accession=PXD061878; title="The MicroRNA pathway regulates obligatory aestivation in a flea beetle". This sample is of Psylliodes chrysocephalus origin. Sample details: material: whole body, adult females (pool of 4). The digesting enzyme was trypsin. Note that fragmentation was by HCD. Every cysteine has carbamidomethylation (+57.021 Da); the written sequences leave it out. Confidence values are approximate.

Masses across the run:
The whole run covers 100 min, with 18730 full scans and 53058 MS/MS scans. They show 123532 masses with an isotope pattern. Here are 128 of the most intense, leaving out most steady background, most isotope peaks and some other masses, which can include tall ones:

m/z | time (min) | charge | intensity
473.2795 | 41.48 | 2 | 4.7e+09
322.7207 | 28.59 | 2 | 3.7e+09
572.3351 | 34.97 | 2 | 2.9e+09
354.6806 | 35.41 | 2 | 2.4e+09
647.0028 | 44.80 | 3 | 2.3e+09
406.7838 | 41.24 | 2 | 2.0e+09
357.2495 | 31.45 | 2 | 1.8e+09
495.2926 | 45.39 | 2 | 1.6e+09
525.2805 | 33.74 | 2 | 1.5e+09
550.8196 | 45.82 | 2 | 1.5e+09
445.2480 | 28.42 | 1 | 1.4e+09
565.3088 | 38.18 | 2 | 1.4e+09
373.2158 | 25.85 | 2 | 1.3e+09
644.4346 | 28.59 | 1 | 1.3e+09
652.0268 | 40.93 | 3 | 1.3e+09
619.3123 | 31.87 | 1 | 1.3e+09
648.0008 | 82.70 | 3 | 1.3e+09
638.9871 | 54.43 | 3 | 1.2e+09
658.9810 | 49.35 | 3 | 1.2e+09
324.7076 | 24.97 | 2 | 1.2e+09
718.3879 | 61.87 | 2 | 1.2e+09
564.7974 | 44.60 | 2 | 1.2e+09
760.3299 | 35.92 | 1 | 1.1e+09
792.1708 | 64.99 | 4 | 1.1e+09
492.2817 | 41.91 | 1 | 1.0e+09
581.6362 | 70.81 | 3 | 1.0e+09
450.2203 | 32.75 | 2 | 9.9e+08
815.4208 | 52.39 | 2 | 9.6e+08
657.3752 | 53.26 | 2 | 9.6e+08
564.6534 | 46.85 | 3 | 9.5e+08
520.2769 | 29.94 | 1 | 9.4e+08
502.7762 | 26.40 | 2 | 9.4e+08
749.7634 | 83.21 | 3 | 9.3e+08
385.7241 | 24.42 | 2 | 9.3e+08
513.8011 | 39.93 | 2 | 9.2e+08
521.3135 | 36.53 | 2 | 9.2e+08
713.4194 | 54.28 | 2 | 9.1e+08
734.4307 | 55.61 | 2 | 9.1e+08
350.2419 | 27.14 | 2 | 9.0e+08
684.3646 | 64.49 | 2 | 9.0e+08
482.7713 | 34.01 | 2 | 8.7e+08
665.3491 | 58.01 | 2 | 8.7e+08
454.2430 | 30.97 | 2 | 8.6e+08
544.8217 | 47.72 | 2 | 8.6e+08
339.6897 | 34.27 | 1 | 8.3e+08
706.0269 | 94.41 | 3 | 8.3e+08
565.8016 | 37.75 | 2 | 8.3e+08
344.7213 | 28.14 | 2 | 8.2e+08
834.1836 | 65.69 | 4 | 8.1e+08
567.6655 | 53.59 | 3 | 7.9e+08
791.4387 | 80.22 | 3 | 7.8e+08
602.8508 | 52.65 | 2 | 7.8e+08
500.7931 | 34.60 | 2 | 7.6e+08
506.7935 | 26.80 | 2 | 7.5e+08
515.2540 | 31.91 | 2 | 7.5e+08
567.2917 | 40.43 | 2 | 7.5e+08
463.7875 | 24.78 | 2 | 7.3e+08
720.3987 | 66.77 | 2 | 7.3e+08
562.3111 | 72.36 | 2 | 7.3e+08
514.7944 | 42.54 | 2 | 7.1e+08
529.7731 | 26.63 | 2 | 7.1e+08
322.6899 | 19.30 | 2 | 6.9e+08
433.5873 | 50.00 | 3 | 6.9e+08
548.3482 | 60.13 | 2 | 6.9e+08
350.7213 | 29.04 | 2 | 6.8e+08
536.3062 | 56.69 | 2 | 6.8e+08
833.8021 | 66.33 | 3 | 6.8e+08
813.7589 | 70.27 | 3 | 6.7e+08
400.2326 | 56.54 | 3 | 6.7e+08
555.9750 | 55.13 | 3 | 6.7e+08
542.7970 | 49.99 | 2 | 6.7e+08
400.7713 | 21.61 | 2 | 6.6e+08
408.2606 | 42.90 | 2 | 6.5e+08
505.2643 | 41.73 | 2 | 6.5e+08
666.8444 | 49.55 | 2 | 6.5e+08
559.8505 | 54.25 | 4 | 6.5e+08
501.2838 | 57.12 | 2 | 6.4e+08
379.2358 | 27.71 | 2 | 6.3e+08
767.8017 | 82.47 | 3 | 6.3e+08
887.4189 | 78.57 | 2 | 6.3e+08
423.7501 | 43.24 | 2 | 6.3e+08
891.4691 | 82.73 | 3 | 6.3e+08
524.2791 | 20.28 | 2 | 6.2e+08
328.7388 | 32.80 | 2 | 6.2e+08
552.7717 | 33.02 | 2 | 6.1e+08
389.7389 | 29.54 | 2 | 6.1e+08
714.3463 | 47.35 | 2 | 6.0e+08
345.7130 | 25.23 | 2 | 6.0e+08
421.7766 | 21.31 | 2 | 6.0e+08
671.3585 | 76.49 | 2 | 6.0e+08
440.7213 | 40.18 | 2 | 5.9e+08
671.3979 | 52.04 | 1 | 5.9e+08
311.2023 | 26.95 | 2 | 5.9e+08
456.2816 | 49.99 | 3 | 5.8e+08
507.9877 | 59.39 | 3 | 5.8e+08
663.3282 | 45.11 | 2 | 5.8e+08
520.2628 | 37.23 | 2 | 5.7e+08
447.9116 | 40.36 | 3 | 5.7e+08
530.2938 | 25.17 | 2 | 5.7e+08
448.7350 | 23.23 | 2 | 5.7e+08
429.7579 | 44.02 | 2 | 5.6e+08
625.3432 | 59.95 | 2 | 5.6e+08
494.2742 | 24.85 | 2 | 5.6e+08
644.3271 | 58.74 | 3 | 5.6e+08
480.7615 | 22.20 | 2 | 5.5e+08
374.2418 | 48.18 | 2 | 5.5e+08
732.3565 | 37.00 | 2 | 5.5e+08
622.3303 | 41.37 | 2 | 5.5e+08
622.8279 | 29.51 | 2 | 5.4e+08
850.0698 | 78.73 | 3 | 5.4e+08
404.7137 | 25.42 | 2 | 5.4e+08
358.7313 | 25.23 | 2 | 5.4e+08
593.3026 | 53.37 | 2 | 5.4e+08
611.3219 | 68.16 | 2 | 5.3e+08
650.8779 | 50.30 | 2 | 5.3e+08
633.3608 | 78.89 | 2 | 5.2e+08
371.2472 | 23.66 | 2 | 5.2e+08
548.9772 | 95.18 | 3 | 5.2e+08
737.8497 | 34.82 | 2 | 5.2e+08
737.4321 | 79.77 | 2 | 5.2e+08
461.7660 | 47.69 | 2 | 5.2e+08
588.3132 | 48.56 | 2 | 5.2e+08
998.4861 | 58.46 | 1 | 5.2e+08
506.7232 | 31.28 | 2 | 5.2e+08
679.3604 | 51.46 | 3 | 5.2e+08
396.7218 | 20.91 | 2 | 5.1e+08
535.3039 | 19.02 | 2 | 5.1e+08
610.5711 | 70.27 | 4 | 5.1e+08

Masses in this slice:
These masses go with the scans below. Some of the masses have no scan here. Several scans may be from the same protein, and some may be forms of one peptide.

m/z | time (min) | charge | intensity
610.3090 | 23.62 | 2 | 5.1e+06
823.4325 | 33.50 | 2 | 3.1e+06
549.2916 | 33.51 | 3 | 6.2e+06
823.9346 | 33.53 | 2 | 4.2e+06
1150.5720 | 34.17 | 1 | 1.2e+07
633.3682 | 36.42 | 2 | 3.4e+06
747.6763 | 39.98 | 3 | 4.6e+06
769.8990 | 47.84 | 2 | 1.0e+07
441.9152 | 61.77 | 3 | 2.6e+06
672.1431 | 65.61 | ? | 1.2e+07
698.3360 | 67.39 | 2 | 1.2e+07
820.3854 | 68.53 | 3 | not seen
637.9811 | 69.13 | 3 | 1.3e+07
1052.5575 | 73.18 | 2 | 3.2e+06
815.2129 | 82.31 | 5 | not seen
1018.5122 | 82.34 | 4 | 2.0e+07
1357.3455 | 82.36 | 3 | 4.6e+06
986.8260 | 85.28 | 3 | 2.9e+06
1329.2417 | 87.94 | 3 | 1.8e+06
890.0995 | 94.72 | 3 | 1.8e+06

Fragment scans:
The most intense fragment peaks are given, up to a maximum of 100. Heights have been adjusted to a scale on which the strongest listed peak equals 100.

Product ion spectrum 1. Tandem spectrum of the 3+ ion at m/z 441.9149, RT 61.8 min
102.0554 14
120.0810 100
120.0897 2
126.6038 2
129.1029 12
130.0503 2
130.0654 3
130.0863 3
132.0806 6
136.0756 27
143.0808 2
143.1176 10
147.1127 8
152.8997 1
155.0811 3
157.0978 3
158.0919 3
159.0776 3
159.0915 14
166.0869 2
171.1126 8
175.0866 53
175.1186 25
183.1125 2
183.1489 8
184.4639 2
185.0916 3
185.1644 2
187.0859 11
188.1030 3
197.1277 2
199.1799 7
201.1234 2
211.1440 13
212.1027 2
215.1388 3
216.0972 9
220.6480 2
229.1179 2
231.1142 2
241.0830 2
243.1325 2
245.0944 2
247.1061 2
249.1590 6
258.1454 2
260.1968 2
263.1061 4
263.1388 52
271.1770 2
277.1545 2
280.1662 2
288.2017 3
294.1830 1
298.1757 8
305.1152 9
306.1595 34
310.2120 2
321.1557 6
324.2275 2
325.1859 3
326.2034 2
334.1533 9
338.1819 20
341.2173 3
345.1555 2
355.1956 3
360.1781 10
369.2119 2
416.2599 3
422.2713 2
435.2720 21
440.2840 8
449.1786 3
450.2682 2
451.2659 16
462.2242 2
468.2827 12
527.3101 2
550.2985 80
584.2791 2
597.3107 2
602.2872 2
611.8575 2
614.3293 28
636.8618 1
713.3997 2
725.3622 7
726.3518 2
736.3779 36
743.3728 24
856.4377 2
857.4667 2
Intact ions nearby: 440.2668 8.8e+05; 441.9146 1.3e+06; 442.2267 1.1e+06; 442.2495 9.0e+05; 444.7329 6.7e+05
Ions assigned: y1 +R 175.1186, y2 +Y 338.1819, y3 +L 451.2659, y4 +Y 614.3293, y5 +E 743.3728, b2 +VA 171.1126, b3 +S 258.1454, b4 +P 355.1956, b5 +L 468.2827, y1-NH3 158.0919, y2-NH3 321.1557, y5-H2O 725.3622, y5-NH3 726.3518, b5-H2O 450.2682, a2 143.1176, a5 440.2840, int. SPL-H2O 280.1662, int. SPL 298.1757, int. PLI 324.2275, int. ASPL 369.2119, immonium E 102.0554, immonium Y 136.0756
Peptide: VASPLIEYLYR
Confidence: 99%
Protein: Saccharopine dehydrogenase (NAD(+), L-glutamate-forming) (PSYICH_LOCUS3870, A0A9P0CQT4)

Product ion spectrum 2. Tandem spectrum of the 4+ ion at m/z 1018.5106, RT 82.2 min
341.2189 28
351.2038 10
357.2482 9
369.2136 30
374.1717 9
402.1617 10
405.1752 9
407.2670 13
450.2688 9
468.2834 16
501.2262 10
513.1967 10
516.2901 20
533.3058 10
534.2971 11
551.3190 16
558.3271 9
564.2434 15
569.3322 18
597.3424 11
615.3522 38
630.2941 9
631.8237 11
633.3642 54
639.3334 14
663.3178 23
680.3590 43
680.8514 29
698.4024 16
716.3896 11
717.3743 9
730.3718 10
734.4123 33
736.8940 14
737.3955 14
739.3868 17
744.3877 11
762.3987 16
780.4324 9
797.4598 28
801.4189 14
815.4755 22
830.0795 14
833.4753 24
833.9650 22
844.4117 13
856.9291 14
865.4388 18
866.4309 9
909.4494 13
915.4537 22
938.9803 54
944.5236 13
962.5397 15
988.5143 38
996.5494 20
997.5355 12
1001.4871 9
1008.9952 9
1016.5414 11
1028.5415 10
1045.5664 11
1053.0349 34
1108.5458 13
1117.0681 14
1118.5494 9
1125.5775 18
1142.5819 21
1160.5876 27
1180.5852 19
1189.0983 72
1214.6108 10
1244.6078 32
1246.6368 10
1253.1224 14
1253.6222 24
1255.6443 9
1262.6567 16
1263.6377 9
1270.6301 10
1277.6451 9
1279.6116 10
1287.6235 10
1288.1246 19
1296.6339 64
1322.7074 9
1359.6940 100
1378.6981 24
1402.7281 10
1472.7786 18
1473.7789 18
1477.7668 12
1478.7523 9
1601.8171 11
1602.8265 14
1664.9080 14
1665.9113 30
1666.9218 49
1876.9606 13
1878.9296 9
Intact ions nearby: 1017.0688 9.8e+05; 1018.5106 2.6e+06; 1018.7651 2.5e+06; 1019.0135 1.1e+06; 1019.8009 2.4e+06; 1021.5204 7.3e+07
Ions assigned: y3 +FLK 407.2670, y5 +PE 633.3642, y6 +T 734.4123, y7 +V 833.4753, y8 +Y 996.5494, y9 +E 1125.5775, y10 +H 1262.6567, y10^2 631.8237, y11 +P 1359.6940, y11^2 680.3590, y12 +L 1472.7786, y12^2 736.8940, y13 +E 1601.8171, y13^2 801.4189, y14^2 +Q 865.4388, y15 +F 1876.9606, y15^2 938.9803, y16^2 +V 988.5143, y17^2 +E 1053.0349, y18^2 +Q 1117.0681, y19^2 +S 1160.5876, y20^2 +G 1189.0983, y21^2 +Q 1253.1224, y22^2 +S 1296.6339, y30^3 1118.5494, b5 468.2834, b6 +T 569.3322, b7 +F 716.3896, b8 +V 815.4755, b9 +F 962.5397, b14 1378.6981, b15 +V 1477.7668, y5-H2O 615.3522, y6-NH3 717.3743, y9-NH3 1108.5458, y14-NH3^2 856.9291, y20-NH3^2 1180.5852, y22-H2O^2 1287.6235, y22-NH3^2 1288.1246, b5-H2O 450.2688, b6-H2O 551.3190, b8-H2O 797.4598, b9-H2O 944.5236, b10-H2O 1045.5664, b13-H2O 1246.6368, int. GPLT 369.2136, int. PEF 374.1717, int. GSQE 402.1617, int. FQE 405.1752, int. PLTFV 558.3271, y12^2 iso1 737.3955, y21^2 iso1 1253.6222, y12 iso1 1473.7789, y13 iso1 1602.8265
Peptide: SIGPLTFVFTGSGNVSQGSQEVFQELPHEYVTPEFLK as its M+2 isotope
Confidence: 95%
Protein: Saccharopine dehydrogenase (NAD(+), L-glutamate-forming) (PSYICH_LOCUS3870, A0A9P0CQT4)

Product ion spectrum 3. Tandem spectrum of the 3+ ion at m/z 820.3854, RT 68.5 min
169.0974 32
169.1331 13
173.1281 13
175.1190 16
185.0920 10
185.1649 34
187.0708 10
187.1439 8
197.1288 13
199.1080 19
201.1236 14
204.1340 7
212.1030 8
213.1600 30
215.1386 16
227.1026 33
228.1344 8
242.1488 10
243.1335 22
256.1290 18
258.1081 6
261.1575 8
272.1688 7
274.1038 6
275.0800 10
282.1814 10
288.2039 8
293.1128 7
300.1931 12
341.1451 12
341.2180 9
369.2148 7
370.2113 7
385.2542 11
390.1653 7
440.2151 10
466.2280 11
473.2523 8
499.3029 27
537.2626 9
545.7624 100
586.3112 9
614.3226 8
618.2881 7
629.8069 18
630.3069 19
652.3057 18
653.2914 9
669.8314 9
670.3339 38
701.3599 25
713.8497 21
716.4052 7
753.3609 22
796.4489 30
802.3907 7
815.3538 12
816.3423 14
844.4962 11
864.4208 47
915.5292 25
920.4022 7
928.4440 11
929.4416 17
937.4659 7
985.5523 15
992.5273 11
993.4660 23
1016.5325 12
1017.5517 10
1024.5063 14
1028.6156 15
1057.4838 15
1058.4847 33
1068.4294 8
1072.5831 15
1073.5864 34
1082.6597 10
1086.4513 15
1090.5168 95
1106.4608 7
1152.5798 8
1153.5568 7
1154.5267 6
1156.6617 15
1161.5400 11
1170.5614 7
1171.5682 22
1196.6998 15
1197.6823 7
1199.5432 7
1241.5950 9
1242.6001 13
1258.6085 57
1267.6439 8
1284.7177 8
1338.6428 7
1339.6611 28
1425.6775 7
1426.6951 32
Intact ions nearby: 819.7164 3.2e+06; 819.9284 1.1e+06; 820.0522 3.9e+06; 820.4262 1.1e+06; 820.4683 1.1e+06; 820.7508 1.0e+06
Ions assigned: y1 +R 175.1190, y2 +L 288.2039, y3 +P 385.2542, y4 +N 499.3029, y5 +D 614.3226, y6 +S 701.3599, y7 +Y 864.4208, y8 +E 993.4660, y9 +P 1090.5168, y9^2 545.7624, y10 +A 1161.5400, y11 +P 1258.6085, y11^2 629.8069, b2 +IT 215.1386, b10 1086.4513, b11 +L 1199.5432, y11-NH3 1241.5950, b2-H2O 197.1288, a2 187.1439, int. GGL 228.1344, int. CGG 275.0800, int. LPA 282.1814, int. PEY 390.1653, int. DNPL 440.2151, y11^2 iso1 630.3069, y11-NH3 iso1 1242.6001
Peptide: ITSFESFCGGLPAPEYSDNPLR as its M+2 isotope
Confidence: 99%
Protein: Saccharopine dehydrogenase (NAD(+), L-glutamate-forming) (PSYICH_LOCUS3870, A0A9P0CQT4)

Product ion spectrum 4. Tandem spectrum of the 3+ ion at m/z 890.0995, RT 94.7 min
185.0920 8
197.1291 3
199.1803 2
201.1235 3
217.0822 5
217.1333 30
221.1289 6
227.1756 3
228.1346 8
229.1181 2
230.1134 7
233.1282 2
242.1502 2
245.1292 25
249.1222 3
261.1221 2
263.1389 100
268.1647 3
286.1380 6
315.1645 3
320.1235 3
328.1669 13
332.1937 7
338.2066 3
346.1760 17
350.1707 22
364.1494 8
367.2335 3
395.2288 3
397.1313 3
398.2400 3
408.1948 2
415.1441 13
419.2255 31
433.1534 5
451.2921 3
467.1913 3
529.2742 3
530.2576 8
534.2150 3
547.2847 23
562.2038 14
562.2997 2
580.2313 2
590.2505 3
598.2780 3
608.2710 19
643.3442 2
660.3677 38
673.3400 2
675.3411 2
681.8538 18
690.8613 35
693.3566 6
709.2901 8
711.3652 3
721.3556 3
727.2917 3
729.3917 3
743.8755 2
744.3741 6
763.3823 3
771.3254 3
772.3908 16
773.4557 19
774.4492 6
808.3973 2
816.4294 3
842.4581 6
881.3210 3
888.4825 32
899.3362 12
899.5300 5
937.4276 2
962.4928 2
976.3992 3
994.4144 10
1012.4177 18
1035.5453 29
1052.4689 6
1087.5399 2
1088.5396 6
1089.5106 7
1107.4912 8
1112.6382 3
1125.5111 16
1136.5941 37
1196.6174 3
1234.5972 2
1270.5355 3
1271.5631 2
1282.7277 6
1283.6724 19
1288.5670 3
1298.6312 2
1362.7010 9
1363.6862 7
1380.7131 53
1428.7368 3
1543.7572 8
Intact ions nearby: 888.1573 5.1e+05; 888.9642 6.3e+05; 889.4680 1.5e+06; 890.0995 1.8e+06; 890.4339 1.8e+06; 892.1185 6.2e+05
Ions assigned: y3 +NAK 332.1937, y4 +S 419.2255, y5 +Q 547.2847, y6 +L 660.3677, y7 +I 773.4557, y8 +D 888.4825, y9 +F 1035.5453, y10 +T 1136.5941, y11 +F 1283.6724, y12 +P 1380.7131, y12^2 690.8613, y13 +Y 1543.7572, y13^2 772.3908, b2 +ES 217.0822, b4 +TD 433.1534, b5 +F 580.2313, b6 +F 727.2917, b8 +GD 899.3362, b9 +L 1012.4177, b10 +L 1125.5111, b11 +Y 1288.5670, y2-NH3 201.1235, y3-NH3 315.1645, y5-H2O 529.2742, y5-NH3 530.2576, y6-NH3 643.3442, y12-H2O 1362.7010, y12-NH3 1363.6862, y12-H2O^2 681.8538, y13-H2O^2 763.3823, y17-H2O^2 962.4928, b4-H2O 415.1441, b5-H2O 562.2038, b6-H2O 709.2901, b8-H2O 881.3210, b9-H2O 994.4144, b10-H2O 1107.4912, int. LL-CO 199.1803, int. PF-CO 217.1333, int. FT-CO 221.1289, int. LL 227.1756, int. DL 229.1181, int. YP-CO 233.1282, int. LQ 242.1502, int. PF 245.1292, int. FT 249.1222, int. YP 261.1221, int. GDL 286.1380, int. FGD 320.1235, int. PFT-H2O 328.1669, int. PFT 346.1760, int. TDF 364.1494, int. YPF 408.1948, int. DFFG 467.1913, int. PFTFD 608.2710, int. PFTFDI 721.3556
Peptide: ESTDFFGDLLYPFTFDILQSNAK
Confidence: 99%
Protein: Saccharopine dehydrogenase (NAD(+), L-glutamate-forming) (PSYICH_LOCUS3870, A0A9P0CQT4)

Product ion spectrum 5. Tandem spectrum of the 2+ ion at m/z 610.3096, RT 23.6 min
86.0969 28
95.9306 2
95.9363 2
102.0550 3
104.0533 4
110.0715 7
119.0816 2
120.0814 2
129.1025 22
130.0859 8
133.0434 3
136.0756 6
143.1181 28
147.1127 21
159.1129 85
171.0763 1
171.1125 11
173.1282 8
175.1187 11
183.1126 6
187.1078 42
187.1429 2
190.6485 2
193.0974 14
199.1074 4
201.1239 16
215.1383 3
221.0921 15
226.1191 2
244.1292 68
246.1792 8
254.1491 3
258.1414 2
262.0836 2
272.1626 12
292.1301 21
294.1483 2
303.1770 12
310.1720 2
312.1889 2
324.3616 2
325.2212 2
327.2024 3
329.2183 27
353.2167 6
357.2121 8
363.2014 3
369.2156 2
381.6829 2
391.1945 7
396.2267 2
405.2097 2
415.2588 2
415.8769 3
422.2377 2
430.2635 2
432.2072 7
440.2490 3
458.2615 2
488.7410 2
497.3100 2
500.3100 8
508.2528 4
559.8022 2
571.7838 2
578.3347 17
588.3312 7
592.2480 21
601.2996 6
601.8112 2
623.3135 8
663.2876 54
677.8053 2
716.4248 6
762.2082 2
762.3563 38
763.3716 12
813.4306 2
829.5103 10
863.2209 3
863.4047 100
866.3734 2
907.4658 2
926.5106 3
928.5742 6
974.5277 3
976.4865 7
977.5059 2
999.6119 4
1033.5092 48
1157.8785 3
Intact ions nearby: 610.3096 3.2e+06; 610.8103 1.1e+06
Ions assigned: y1 +R 175.1187, y2 +Q 303.1770, y4 +CE 592.2480, y5 +A 663.2876, y6 +V 762.3563, y6^2 381.6829, y7 +T 863.4047, y7^2 432.2072, y8 +I 976.4865, y9 +G 1033.5092, b2 +SV 187.1078, b3 +G 244.1292, b4 +I 357.2121, b5 +T 458.2615, y9-H2O^2 508.2528, b3-H2O 226.1191, b5-H2O 440.2490, a2 159.1129, a4 329.2183, a5 430.2635, parent-H2O^2 601.2996, int. GI-CO 143.1181, int. GI 171.1125, int. TV-CO 173.1282, int. TV-H2O 183.1126, int. IT-CO 187.1429, int. TV 201.1239, int. IT 215.1383, int. GIT-H2O 254.1491, int. GIT 272.1626, immonium L/I 86.0969, immonium E 102.0550, immonium C(cam) 133.0434
Peptide: SVGITVACEQR
Confidence: 99%
Protein: Saccharopine dehydrogenase (NAD(+), L-glutamate-forming) (PSYICH_LOCUS3870, A0A9P0CQT4)

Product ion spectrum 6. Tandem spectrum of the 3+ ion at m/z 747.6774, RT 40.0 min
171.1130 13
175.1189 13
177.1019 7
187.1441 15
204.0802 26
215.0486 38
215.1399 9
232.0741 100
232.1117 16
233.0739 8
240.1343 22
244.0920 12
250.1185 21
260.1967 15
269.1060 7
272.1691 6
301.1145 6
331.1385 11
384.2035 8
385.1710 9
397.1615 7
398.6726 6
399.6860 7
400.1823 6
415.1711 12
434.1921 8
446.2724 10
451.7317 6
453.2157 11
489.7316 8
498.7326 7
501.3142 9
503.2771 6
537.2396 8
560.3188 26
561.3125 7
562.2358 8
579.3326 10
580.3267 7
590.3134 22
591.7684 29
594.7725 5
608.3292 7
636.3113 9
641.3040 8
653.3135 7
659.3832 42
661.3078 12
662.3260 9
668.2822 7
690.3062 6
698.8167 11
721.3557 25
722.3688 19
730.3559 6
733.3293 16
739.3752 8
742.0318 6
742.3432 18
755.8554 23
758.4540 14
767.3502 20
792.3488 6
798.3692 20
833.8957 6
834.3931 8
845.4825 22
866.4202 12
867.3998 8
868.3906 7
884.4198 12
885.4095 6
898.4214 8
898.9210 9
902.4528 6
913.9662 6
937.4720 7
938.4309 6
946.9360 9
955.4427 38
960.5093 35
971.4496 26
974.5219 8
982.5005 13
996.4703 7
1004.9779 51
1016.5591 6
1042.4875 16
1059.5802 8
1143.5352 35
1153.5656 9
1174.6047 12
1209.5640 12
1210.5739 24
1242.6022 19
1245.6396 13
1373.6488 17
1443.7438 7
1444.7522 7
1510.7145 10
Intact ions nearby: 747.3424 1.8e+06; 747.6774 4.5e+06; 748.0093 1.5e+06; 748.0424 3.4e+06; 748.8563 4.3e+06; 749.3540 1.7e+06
Ions assigned: y2 +IK 260.1967, y4 +NE 503.2771, y5 +S 590.3134, y6 +M 721.3557, y7 +Y 884.4198, y8 +S 971.4496, y9 +A 1042.4875, y10 +T 1143.5352, y11 +V 1242.6022, y12 +M 1373.6488, y13 +H 1510.7145, y13^2 755.8554, y15^2 +GV 833.8957, y16^2 +E 898.4214, y17^2 +N 955.4427, y18^2 +V 1004.9779, b2 +AC 232.0741, b8^2 434.1921, y7-NH3 867.3998, y17-NH3^2 946.9360, y18-NH3^2 996.4703, a2 204.0802, int. NEG 301.1145, int. VNEG 400.1823, y15^2 iso1 834.3931, y16^2 iso1 898.9210
Peptide: ACVNEGVHMVTASYMSNEIK as its M+1 isotope
Confidence: 99%
Protein: Saccharopine dehydrogenase (NAD(+), L-glutamate-forming) (PSYICH_LOCUS3870, A0A9P0CQT4)

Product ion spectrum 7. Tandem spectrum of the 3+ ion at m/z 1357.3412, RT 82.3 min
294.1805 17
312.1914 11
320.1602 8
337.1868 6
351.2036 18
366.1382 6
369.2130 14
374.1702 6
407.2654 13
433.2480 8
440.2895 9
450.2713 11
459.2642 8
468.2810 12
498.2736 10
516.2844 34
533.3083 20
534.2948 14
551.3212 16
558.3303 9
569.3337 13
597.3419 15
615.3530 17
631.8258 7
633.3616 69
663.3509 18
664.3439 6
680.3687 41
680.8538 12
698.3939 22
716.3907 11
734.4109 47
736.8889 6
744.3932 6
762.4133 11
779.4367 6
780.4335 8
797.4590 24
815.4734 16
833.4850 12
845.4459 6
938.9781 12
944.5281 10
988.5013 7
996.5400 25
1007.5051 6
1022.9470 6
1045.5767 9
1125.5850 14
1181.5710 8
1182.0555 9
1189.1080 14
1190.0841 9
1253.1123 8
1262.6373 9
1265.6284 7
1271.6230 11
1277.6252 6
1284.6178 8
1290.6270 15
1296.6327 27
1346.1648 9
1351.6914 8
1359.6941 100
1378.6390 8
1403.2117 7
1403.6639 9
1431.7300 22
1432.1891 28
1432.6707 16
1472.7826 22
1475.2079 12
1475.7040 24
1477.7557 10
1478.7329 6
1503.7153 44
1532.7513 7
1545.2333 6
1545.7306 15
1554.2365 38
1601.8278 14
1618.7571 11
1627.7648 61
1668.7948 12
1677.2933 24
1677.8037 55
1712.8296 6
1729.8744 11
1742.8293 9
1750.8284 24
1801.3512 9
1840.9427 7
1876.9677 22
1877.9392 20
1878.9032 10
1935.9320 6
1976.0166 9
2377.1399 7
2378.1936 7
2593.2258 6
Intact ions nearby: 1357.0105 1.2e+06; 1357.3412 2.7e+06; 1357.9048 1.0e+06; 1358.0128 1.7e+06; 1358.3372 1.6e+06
Ions assigned: y3 +FLK 407.2654, y5 +PE 633.3616, y6 +T 734.4109, y7 +V 833.4850, y8 +Y 996.5400, y9 +E 1125.5850, y10 +H 1262.6373, y10^2 631.8258, y11 +P 1359.6941, y12 +L 1472.7826, y12^2 736.8889, y13 +E 1601.8278, y14 +Q 1729.8744, y15 +F 1876.9677, y15^2 938.9781, y16 +V 1976.0166, y16^2 988.5013, y20 2377.1399, y20^2 1189.1080, y21^2 +Q 1253.1123, y22^2 +S 1296.6327, y23^2 +V 1346.1648, y24^2 +N 1403.2117, y26^2 +SG 1475.2079, y27^2 +G 1503.7153, y28^2 +T 1554.2365, y29^2 +F 1627.7648, y30^2 +V 1677.2933, y31^2 +F 1750.8284, y32^2 +T 1801.3512, b5 468.2810, b6 +T 569.3337, b7 +F 716.3907, b8 +V 815.4734, b15 1477.7557, b30^2 1618.7571, y5-H2O 615.3530, y14-NH3 1712.8296, y28-H2O^2 1545.2333, y28-NH3^2 1545.7306, y30-NH3^2 1668.7948, b4-H2O 337.1868, b5-H2O 450.2713, b6-H2O 551.3212, b7-H2O 698.3939, b8-H2O 797.4590, b9-H2O 944.5281, b10-H2O 1045.5767, a5 440.2895, int. PLT-H2O 294.1805, int. PLT 312.1914, int. GPLT 369.2130, int. PEF 374.1702, int. PLTFV 558.3303, y26^2 iso1 1475.7040, y30^2 iso1 1677.8037
Peptide: SIGPLTFVFTGSGNVSQGSQEVFQELPHEYVTPEFLK as its M+1 isotope
Confidence: 95%
Protein: Saccharopine dehydrogenase (NAD(+), L-glutamate-forming) (PSYICH_LOCUS3870, A0A9P0CQT4)

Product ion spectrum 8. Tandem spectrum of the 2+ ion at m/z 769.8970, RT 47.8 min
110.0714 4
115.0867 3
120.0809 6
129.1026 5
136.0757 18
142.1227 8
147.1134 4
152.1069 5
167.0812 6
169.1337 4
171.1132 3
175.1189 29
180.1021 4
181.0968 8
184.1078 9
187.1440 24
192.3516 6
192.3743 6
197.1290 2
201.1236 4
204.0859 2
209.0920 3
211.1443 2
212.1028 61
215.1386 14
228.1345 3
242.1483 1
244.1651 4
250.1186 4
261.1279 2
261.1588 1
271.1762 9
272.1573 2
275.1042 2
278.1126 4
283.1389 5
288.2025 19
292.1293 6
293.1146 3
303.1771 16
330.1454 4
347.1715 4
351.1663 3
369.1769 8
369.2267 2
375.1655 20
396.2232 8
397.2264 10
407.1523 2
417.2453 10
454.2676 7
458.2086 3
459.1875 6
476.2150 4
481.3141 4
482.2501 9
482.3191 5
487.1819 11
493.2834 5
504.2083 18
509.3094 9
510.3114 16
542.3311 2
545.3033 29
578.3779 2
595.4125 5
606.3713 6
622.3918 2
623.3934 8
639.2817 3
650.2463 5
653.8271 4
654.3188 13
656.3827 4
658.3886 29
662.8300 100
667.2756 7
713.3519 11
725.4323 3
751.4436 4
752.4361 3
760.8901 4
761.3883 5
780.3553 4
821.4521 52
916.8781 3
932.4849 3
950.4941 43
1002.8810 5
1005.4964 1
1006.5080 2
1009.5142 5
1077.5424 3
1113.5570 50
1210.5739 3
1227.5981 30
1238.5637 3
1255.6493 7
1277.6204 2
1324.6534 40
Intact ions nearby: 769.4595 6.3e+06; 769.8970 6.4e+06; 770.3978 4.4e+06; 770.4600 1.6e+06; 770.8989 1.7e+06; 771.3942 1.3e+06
Ions assigned: y1 +R 175.1189, y2 +L 288.2025, y3 +E 417.2453, y4 +Q 545.3033, y5 +I 658.3886, y6 +Y 821.4521, y7 +E 950.4941, y8 +Y 1113.5570, y9 +N 1227.5981, y10 +P 1324.6534, y10^2 662.8300, y11^2 +T 713.3519, b2 +LT 215.1386, y2-NH3 271.1762, y7-H2O 932.4849, y9-NH3 1210.5739, y10-H2O^2 653.8271, y10-NH3^2 654.3188, b2-H2O 197.1290, a2 187.1440, parent-H2O^2 760.8901, parent-NH3^2 761.3883, int. PN-CO 184.1078, int. PN 212.1028, int. IQ 242.1483, int. NY-CO 250.1186, int. YE-H2O 275.1042, int. NY 278.1126, int. YE 293.1146, int. PNY 375.1655, int. TPNY 476.2150, int. PNYE 504.2083, int. PNYEY 667.2756, int. PNYEYI 780.3553, immonium Y 136.0757
Peptide: LTPNYEYIQELR
Confidence: 99%
Protein: Saccharopine dehydrogenase (NAD(+), L-glutamate-forming) (PSYICH_LOCUS3870, A0A9P0CQT4)

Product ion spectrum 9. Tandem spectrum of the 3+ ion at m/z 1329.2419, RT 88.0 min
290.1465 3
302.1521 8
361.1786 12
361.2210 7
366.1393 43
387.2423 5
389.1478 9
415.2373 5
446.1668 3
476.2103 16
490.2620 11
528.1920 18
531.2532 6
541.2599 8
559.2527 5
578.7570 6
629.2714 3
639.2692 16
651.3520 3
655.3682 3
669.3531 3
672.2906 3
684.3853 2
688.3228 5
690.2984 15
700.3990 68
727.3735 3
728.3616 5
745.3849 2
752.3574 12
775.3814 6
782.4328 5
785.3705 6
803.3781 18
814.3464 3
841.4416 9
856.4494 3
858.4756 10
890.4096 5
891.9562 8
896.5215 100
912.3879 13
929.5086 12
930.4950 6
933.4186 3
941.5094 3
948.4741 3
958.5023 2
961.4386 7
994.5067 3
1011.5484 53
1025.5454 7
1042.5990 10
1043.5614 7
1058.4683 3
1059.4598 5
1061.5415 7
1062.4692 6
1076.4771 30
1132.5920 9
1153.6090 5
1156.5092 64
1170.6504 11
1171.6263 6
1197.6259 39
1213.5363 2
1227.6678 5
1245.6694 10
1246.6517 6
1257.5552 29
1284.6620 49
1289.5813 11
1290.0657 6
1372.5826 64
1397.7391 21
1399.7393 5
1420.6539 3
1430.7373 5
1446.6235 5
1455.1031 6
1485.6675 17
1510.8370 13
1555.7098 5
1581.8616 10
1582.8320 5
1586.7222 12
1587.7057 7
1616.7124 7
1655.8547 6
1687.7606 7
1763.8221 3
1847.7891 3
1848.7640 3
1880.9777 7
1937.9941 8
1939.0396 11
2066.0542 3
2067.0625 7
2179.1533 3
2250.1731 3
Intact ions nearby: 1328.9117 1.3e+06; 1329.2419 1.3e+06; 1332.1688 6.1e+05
Ions assigned: y2 +DR 290.1465, y3 +A 361.1786, y4 +D 476.2103, y5 +Y 639.2692, y6 +L 752.3574, y7 +C 912.3879, y8 +F 1059.4598, y9 +P 1156.5092, y9^2 578.7570, y10 +T 1257.5552, y10^2 629.2714, y11 +D 1372.5826, y12 +I 1485.6675, y13 +T 1586.7222, y14 +T 1687.7606, y15 +C 1847.7891, y25^2 1455.1031, b3 +MLG 302.1521, b4 +I 415.2373, b6 +CD 690.2984, b7 +I 803.3781, b8 +S 890.4096, b9 +A 961.4386, b10 +D 1076.4771, b16 1616.7124, y25-NH3^2 1446.6235, b6-H2O 672.2906, b7-H2O 785.3705, b10-H2O 1058.4683, a4 387.2423, a7 775.3814, int. ICD 389.1478, int. GICD 446.1668, int. PGGSIE 541.2599
Peptide: MLGICDISADPGGSIEFMNECTTIDTPFCLYDADR as its M+1 isotope
Confidence: 95%
Protein: Saccharopine dehydrogenase (NAD(+), L-glutamate-forming) (PSYICH_LOCUS3870, A0A9P0CQT4)

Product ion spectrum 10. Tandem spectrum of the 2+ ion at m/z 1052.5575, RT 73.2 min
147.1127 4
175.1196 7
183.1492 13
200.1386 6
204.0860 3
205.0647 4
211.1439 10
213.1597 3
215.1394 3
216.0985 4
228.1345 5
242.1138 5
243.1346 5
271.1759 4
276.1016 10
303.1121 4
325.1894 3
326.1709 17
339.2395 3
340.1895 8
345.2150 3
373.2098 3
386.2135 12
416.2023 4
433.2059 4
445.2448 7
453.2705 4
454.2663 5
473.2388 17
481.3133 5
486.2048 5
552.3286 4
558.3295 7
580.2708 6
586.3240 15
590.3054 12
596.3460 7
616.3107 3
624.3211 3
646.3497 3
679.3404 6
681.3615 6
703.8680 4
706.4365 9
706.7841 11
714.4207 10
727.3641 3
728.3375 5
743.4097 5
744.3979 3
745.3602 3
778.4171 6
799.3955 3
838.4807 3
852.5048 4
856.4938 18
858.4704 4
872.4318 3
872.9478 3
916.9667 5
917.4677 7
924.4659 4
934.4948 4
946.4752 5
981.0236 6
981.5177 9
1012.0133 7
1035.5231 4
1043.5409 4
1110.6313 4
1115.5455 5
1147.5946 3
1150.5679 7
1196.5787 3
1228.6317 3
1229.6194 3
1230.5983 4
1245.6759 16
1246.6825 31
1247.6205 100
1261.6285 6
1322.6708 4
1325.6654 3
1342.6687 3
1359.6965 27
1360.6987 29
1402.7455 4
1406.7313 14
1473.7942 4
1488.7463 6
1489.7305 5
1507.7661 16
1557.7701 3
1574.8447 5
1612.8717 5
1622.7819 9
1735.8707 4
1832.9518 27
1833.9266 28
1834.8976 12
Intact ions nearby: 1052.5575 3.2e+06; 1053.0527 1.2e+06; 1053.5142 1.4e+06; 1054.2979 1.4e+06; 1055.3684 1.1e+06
Ions assigned: y1 +R 175.1196, y3 +PN 386.2135, y5 +GF 590.3054, y8 +NLE 946.4752, y10 +GF 1150.5679, y11 +P 1247.6205, y11^2 624.3211, y12 +L 1360.6987, y13 +F 1507.7661, y14 +D 1622.7819, y15 +L 1735.8707, y16 +P 1832.9518, y16^2 916.9667, y17^2 +K 981.0236, b3 +AAK 271.1759, b5 +PL 481.3133, b6 +D 596.3460, b7 +F 743.4097, b8 +L 856.4938, y11-H2O 1229.6194, y11-NH3 1230.5983, y12-H2O 1342.6687, y13-H2O 1489.7305, b8-H2O 838.4807, parent-NH3^2 1043.5409, int. PLD 326.1709, int. KPL 339.2395, int. KPLD 454.2663, int. PLDF 473.2388, int. PLDFL 586.3240, y16^2 iso1 917.4677, y17^2 iso1 981.5177
Peptide: AAKPLDFLPGFNLEGFPNR as its M+1 isotope
Confidence: 99%
Protein: Saccharopine dehydrogenase (NAD(+), L-glutamate-forming) (PSYICH_LOCUS3870, A0A9P0CQT4)

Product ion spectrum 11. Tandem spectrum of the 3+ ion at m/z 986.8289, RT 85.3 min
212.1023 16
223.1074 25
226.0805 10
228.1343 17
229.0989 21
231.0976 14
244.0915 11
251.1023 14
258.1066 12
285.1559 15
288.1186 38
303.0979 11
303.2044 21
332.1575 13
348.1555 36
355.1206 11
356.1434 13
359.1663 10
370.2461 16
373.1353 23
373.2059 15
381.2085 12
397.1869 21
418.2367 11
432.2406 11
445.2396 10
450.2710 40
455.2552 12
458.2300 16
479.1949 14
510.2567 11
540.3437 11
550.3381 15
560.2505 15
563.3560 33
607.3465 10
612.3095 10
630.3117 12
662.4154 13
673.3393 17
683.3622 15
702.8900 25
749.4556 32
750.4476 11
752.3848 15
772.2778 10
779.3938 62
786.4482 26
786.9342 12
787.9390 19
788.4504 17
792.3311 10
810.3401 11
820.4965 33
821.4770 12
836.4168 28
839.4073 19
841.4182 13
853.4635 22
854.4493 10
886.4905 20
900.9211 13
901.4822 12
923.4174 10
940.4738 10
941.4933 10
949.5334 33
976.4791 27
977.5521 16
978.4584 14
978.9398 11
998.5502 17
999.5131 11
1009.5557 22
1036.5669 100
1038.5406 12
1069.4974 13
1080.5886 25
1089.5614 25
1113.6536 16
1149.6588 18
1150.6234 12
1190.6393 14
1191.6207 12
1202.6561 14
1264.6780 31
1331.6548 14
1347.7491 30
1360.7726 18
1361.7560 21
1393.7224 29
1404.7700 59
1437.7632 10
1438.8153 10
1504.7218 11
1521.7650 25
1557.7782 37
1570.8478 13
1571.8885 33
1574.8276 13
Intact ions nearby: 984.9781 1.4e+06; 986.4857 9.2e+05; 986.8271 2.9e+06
Ions assigned: y3 +GVK 303.2044, y4 +F 450.2710, y5 +I 563.3560, y6 +V 662.4154, y7 +S 749.4556, y8 +A 820.4965, y9 +E 949.5334, y10 +S 1036.5669, y11 +I 1149.6588, y12 +D 1264.6780, y13 +E 1393.7224, y14 +Q 1521.7650, y23^2 1191.6207, b2 +SY 251.1023, b3 +P 348.1555, b4 +M 479.1949, b7 +PAY 810.3401, y14-H2O^2 752.3848, b7-H2O 792.3311, a2 223.1074, int. SEA 288.1186, int. PAY 332.1575, int. QED 373.1353, int. PMPA 397.1869, int. PMPAY 560.2505, int. PMPAYI 673.3393
Peptide: SYPMPAYINAGATVQEDISEASVIFGVK as its M+1 isotope
Confidence: 98%
Protein: Saccharopine dehydrogenase (NAD(+), L-glutamate-forming) (PSYICH_LOCUS3870, A0A9P0CQT4)

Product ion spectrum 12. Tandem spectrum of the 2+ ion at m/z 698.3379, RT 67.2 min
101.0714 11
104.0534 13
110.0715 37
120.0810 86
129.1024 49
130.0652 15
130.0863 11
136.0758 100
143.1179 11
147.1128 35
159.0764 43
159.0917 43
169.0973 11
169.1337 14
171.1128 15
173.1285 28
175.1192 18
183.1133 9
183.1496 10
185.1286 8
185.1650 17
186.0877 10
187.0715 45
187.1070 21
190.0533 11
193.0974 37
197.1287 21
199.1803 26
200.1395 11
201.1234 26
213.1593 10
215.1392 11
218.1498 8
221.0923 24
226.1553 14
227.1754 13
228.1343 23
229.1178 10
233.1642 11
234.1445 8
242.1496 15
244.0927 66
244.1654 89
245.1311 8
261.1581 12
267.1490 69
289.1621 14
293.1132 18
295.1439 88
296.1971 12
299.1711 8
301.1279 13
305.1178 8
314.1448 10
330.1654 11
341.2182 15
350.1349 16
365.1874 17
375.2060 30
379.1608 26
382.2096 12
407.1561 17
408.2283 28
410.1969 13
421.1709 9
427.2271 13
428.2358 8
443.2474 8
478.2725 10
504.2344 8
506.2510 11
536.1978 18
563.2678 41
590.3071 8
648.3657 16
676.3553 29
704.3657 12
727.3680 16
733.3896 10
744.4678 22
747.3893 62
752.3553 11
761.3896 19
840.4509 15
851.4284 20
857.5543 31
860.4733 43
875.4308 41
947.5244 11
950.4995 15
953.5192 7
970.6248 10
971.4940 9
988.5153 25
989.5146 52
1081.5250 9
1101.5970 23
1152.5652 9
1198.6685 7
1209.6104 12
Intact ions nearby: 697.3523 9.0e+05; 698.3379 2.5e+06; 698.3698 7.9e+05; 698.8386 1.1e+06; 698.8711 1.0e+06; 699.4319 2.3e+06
Ions assigned: y1 +K 147.1128, y2 +P 244.1654, y3 +M 375.2060, y4 +M 506.2510, y5 +G 563.2678, y6 +L 676.3553, y7 +A 747.3893, y8 +I 860.4733, y9 +E 989.5146, y11 +GY 1209.6104, b2 +DA 187.0715, b3 +G 244.0927, b4 +Y 407.1561, b5 +E 536.1978, y1-H2O 129.1024, y1-NH3 130.0863, y2-H2O 226.1553, y6-NH3^2 330.1654, a2 159.0764, a4 379.1608, int. ALG 242.1496, int. GYE 350.1349, int. AGYE 421.1709, immonium M 104.0534, immonium Y 136.0758
Peptide: DAGYEIALGMMPK
Confidence: 99%
Protein: Saccharopine dehydrogenase (NAD(+), L-glutamate-forming) (PSYICH_LOCUS3870, A0A9P0CQT4)

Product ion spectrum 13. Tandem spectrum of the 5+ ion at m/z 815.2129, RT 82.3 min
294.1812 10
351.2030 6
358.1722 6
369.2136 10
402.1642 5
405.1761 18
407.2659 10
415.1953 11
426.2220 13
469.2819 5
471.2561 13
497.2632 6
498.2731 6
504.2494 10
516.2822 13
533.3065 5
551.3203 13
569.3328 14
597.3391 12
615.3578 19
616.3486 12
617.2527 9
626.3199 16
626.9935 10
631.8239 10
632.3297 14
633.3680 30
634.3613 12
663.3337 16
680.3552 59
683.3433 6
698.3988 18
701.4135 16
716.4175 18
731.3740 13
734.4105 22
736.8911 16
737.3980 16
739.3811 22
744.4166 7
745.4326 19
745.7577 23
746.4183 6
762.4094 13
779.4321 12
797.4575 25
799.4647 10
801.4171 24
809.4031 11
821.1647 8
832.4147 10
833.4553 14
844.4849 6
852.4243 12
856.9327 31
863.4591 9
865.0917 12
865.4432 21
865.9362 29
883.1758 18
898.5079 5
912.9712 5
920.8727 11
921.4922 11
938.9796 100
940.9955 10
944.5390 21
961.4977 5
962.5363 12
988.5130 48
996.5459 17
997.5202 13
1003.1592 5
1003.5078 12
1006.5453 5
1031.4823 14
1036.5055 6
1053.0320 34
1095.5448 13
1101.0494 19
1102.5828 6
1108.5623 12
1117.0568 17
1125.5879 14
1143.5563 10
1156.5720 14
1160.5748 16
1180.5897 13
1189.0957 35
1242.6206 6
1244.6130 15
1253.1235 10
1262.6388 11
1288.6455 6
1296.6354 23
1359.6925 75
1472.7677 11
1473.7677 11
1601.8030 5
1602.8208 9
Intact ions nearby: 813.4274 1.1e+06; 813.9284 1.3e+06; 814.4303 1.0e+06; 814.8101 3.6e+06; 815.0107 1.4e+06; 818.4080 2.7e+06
Ions assigned: y3 +FLK 407.2659, y5 +PE 633.3680, y6 +T 734.4105, y8 +YV 996.5459, y9 +E 1125.5879, y10 +H 1262.6388, y10^2 631.8239, y11 +P 1359.6925, y11^2 680.3552, y12 +L 1472.7677, y12^2 736.8911, y13 +E 1601.8030, y13^2 801.4171, y14^2 +Q 865.4432, y15^2 +F 938.9796, y15^3 626.3199, y16^2 +V 988.5130, y17^2 +E 1053.0320, y18^2 +Q 1117.0568, y19^2 +S 1160.5748, y20^2 +G 1189.0957, y21^2 +Q 1253.1235, y22^2 +S 1296.6354, y28^3 1036.5055, b6 569.3328, b9 +FVF 962.5363, y5-H2O 615.3578, y9-NH3 1108.5623, y10-H2O 1244.6130, y14-NH3^2 856.9327, y20-NH3^2 1180.5897, b6-H2O 551.3203, b7-H2O 698.3988, b8-H2O 797.4575, b9-H2O 944.5390, b11-H2O 1102.5828, int. SGNV 358.1722, int. GPLT 369.2136, int. GSQE 402.1642, int. FQE 405.1761, int. QEVF 504.2494, y10^2 iso1 632.3297, y12^2 iso1 737.3980, y12 iso1 1473.7677
Peptide: SIGPLTFVFTGSGNVSQGSQEVFQELPHEYVTPEFLK as its M+3 isotope
Confidence: 98%
Protein: Saccharopine dehydrogenase (NAD(+), L-glutamate-forming) (PSYICH_LOCUS3870, A0A9P0CQT4)

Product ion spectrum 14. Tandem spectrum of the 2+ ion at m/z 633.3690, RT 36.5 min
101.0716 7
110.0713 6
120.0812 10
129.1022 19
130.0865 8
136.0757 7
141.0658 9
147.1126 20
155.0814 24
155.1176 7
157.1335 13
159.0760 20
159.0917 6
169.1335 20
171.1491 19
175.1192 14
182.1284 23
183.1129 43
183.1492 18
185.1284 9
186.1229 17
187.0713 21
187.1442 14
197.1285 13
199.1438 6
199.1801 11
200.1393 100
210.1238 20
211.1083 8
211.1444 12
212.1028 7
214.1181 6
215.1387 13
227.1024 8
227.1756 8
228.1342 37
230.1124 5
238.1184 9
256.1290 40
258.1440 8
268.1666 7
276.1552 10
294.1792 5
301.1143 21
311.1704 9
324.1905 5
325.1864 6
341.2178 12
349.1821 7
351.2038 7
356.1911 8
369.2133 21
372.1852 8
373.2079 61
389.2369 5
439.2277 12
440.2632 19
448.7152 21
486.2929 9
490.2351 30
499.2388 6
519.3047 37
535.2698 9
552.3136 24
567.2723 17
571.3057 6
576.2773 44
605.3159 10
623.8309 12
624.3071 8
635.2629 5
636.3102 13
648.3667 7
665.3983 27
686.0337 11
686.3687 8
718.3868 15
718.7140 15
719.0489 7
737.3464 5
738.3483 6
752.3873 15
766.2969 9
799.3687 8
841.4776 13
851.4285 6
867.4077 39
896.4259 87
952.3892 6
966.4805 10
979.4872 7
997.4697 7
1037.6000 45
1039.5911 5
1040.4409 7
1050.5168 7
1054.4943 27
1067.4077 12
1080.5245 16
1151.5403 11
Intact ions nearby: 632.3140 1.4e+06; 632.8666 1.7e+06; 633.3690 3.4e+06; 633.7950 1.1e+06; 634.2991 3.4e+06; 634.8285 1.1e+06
Ions assigned: y1 +K 147.1126, y2 +E 276.1552, y3 +P 373.2079, y4 +I 486.2929, y7 +NQL 841.4776, y9 +PV 1037.6000, y9^2 519.3047, b2 +QV 228.1342, b3 +P 325.1864, y1-H2O 129.1022, y1-NH3 130.0865, y2-H2O 258.1440, b2-H2O 210.1238, b2-NH3 211.1083, a1 101.0716, a2 200.1393, int. PVN 311.1704, int. NQL 356.1911, int. PVNQ 439.2277, int. PVNQL 552.3136, int. PVNQLI 665.3983
Peptide: QVPVNQLIPEK as its M+1 isotope
Confidence: 99%
Protein: Saccharopine dehydrogenase (NAD(+), L-glutamate-forming) (PSYICH_LOCUS3870, A0A9P0CQT4)

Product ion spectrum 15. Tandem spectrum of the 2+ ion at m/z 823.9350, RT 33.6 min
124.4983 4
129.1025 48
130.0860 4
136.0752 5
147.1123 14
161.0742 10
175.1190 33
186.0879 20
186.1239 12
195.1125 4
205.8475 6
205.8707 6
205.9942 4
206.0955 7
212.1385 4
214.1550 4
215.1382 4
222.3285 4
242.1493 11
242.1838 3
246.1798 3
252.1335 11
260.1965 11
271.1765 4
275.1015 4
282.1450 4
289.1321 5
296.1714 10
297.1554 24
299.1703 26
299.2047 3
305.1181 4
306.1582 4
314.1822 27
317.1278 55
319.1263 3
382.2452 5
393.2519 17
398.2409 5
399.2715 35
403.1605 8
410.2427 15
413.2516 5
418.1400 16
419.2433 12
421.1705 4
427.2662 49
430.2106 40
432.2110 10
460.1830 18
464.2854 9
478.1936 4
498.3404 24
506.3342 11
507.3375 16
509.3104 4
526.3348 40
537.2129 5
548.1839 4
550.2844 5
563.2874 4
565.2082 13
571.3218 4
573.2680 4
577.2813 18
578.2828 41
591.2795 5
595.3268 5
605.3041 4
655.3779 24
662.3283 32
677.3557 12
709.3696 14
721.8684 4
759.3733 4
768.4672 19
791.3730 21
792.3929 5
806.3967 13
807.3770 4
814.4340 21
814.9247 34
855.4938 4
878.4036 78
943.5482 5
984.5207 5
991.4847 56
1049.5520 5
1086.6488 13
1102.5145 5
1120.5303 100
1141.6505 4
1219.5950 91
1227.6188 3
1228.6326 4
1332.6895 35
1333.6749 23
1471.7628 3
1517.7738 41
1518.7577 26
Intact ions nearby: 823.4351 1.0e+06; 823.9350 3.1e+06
Ions assigned: y1 +R 175.1190, y2 +M 306.1582, y3 +L 419.2433, y5 +GE 605.3041, y6 +G 662.3283, y7 +E 791.3730, y8 +S 878.4036, y9 +I 991.4847, y10 +E 1120.5303, y11 +V 1219.5950, y12 +I 1332.6895, y14 +GQ 1517.7738, b2 +KG 186.1239, b3 +Q 314.1822, b4 +I 427.2662, b5 +V 526.3348, b6 +E 655.3779, b7 +I 768.4672, b8 +S 855.4938, b12 1227.6188, b14 +LM 1471.7628, y2-NH3 289.1321, y10-H2O 1102.5145, y13-H2O^2 721.8684, b3-H2O 296.1714, b3-NH3 297.1554, b4-NH3 410.2427, b5-NH3 509.3104, a4 399.2715, a5 498.3404, parent-H2O^2 814.4340, parent-NH3^2 814.9247, int. GQ 186.0879, int. QI-CO 214.1550, int. QI 242.1493, int. GQI 299.1703, int. GQIV 398.2409, b12 iso1 1228.6326
Peptide: KGQIVEISEGGELMR as its M+1 isotope
Confidence: 99%
Protein: Saccharopine dehydrogenase (NAD(+), L-glutamate-forming) (PSYICH_LOCUS3870, A0A9P0CQT4)

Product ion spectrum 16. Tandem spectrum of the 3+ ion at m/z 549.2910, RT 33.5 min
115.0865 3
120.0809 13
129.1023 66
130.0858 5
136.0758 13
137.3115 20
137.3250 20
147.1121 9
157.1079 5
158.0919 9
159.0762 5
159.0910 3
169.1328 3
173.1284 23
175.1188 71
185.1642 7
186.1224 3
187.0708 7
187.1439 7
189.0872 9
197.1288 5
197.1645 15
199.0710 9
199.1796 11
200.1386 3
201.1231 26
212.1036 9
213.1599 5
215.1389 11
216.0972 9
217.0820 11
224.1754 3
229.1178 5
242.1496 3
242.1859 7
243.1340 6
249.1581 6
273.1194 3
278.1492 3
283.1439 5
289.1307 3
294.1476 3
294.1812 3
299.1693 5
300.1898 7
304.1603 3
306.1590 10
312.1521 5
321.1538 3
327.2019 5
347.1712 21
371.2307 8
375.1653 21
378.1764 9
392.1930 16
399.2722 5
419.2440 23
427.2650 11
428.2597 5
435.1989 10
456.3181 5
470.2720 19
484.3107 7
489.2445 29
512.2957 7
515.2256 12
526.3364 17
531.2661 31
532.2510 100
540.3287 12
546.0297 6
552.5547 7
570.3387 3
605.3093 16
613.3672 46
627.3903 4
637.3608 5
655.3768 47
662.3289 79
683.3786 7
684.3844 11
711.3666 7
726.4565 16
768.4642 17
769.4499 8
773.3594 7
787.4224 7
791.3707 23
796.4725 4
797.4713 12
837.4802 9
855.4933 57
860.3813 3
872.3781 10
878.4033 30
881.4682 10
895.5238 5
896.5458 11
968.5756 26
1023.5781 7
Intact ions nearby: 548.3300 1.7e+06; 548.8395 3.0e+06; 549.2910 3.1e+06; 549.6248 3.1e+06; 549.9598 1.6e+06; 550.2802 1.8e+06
Ions assigned: y1 +R 175.1188, y2 +M 306.1590, y3 +L 419.2440, y5 +GE 605.3093, y6 +G 662.3289, y7 +E 791.3707, y8 +S 878.4033, b2 +KG 186.1224, b4 +QI 427.2650, b5 +V 526.3364, b6 +E 655.3768, b7 +I 768.4642, b8 +S 855.4933, y1-H2O 157.1079, y1-NH3 158.0919, y2-NH3 289.1307, y7-H2O 773.3594, b6-H2O 637.3608, b8-H2O 837.4802, a4 399.2722, int. GQI 299.1693
Peptide: KGQIVEISEGGELMR
Confidence: 99%
Protein: Saccharopine dehydrogenase (NAD(+), L-glutamate-forming) (PSYICH_LOCUS3870, A0A9P0CQT4)

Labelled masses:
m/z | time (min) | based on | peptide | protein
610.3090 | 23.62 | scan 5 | SVGITVACEQR | Saccharopine dehydrogenase (NAD(+), L-glutamate-forming) (A0A9P0CQT4)
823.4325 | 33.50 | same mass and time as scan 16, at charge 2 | KGQIVEISEGGELMR | Saccharopine dehydrogenase (NAD(+), L-glutamate-forming) (A0A9P0CQT4)
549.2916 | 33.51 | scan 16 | KGQIVEISEGGELMR | Saccharopine dehydrogenase (NAD(+), L-glutamate-forming) (A0A9P0CQT4)
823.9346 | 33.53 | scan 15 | KGQIVEISEGGELMR as its M+1 isotope | Saccharopine dehydrogenase (NAD(+), L-glutamate-forming) (A0A9P0CQT4)
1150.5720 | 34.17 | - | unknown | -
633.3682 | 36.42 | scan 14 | QVPVNQLIPEK as its M+1 isotope | Saccharopine dehydrogenase (NAD(+), L-glutamate-forming) (A0A9P0CQT4)
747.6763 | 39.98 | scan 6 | ACVNEGVHMVTASYMSNEIK as its M+1 isotope | Saccharopine dehydrogenase (NAD(+), L-glutamate-forming) (A0A9P0CQT4)
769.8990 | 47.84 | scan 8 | LTPNYEYIQELR | Saccharopine dehydrogenase (NAD(+), L-glutamate-forming) (A0A9P0CQT4)
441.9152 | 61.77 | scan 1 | VASPLIEYLYR | Saccharopine dehydrogenase (NAD(+), L-glutamate-forming) (A0A9P0CQT4)
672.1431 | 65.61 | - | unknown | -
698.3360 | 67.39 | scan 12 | DAGYEIALGMMPK | Saccharopine dehydrogenase (NAD(+), L-glutamate-forming) (A0A9P0CQT4)
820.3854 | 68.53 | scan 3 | ITSFESFCGGLPAPEYSDNPLR as its M+2 isotope | Saccharopine dehydrogenase (NAD(+), L-glutamate-forming) (A0A9P0CQT4)
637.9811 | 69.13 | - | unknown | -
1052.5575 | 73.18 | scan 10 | AAKPLDFLPGFNLEGFPNR as its M+1 isotope | Saccharopine dehydrogenase (NAD(+), L-glutamate-forming) (A0A9P0CQT4)
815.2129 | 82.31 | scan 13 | SIGPLTFVFTGSGNVSQGSQEVFQELPHEYVTPEFLK as its M+3 isotope | Saccharopine dehydrogenase (NAD(+), L-glutamate-forming) (A0A9P0CQT4)
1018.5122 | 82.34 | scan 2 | SIGPLTFVFTGSGNVSQGSQEVFQELPHEYVTPEFLK as its M+2 isotope | Saccharopine dehydrogenase (NAD(+), L-glutamate-forming) (A0A9P0CQT4)
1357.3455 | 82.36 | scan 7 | SIGPLTFVFTGSGNVSQGSQEVFQELPHEYVTPEFLK as its M+1 isotope | Saccharopine dehydrogenase (NAD(+), L-glutamate-forming) (A0A9P0CQT4)
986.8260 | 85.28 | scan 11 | SYPMPAYINAGATVQEDISEASVIFGVK as its M+1 isotope | Saccharopine dehydrogenase (NAD(+), L-glutamate-forming) (A0A9P0CQT4)
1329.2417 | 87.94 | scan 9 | MLGICDISADPGGSIEFMNECTTIDTPFCLYDADR as its M+1 isotope | Saccharopine dehydrogenase (NAD(+), L-glutamate-forming) (A0A9P0CQT4)
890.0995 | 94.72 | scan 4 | ESTDFFGDLLYPFTFDILQSNAK | Saccharopine dehydrogenase (NAD(+), L-glutamate-forming) (A0A9P0CQT4)

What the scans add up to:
- Scans 1, 2, 3, 4, 5, 6, 7, 8, 9, 10, 11, 12, 13, 14, 15 and 16: 13 peptides of Saccharopine dehydrogenase (NAD(+), L-glutamate-forming) (PSYICH_LOCUS3870, A0A9P0CQT4). These scans cover residues 67-105, 201-250, 351-385, 412-434, 457-468, 496-506, 509-519, 571-590, 632-653 and 676-709 of its 931 residues.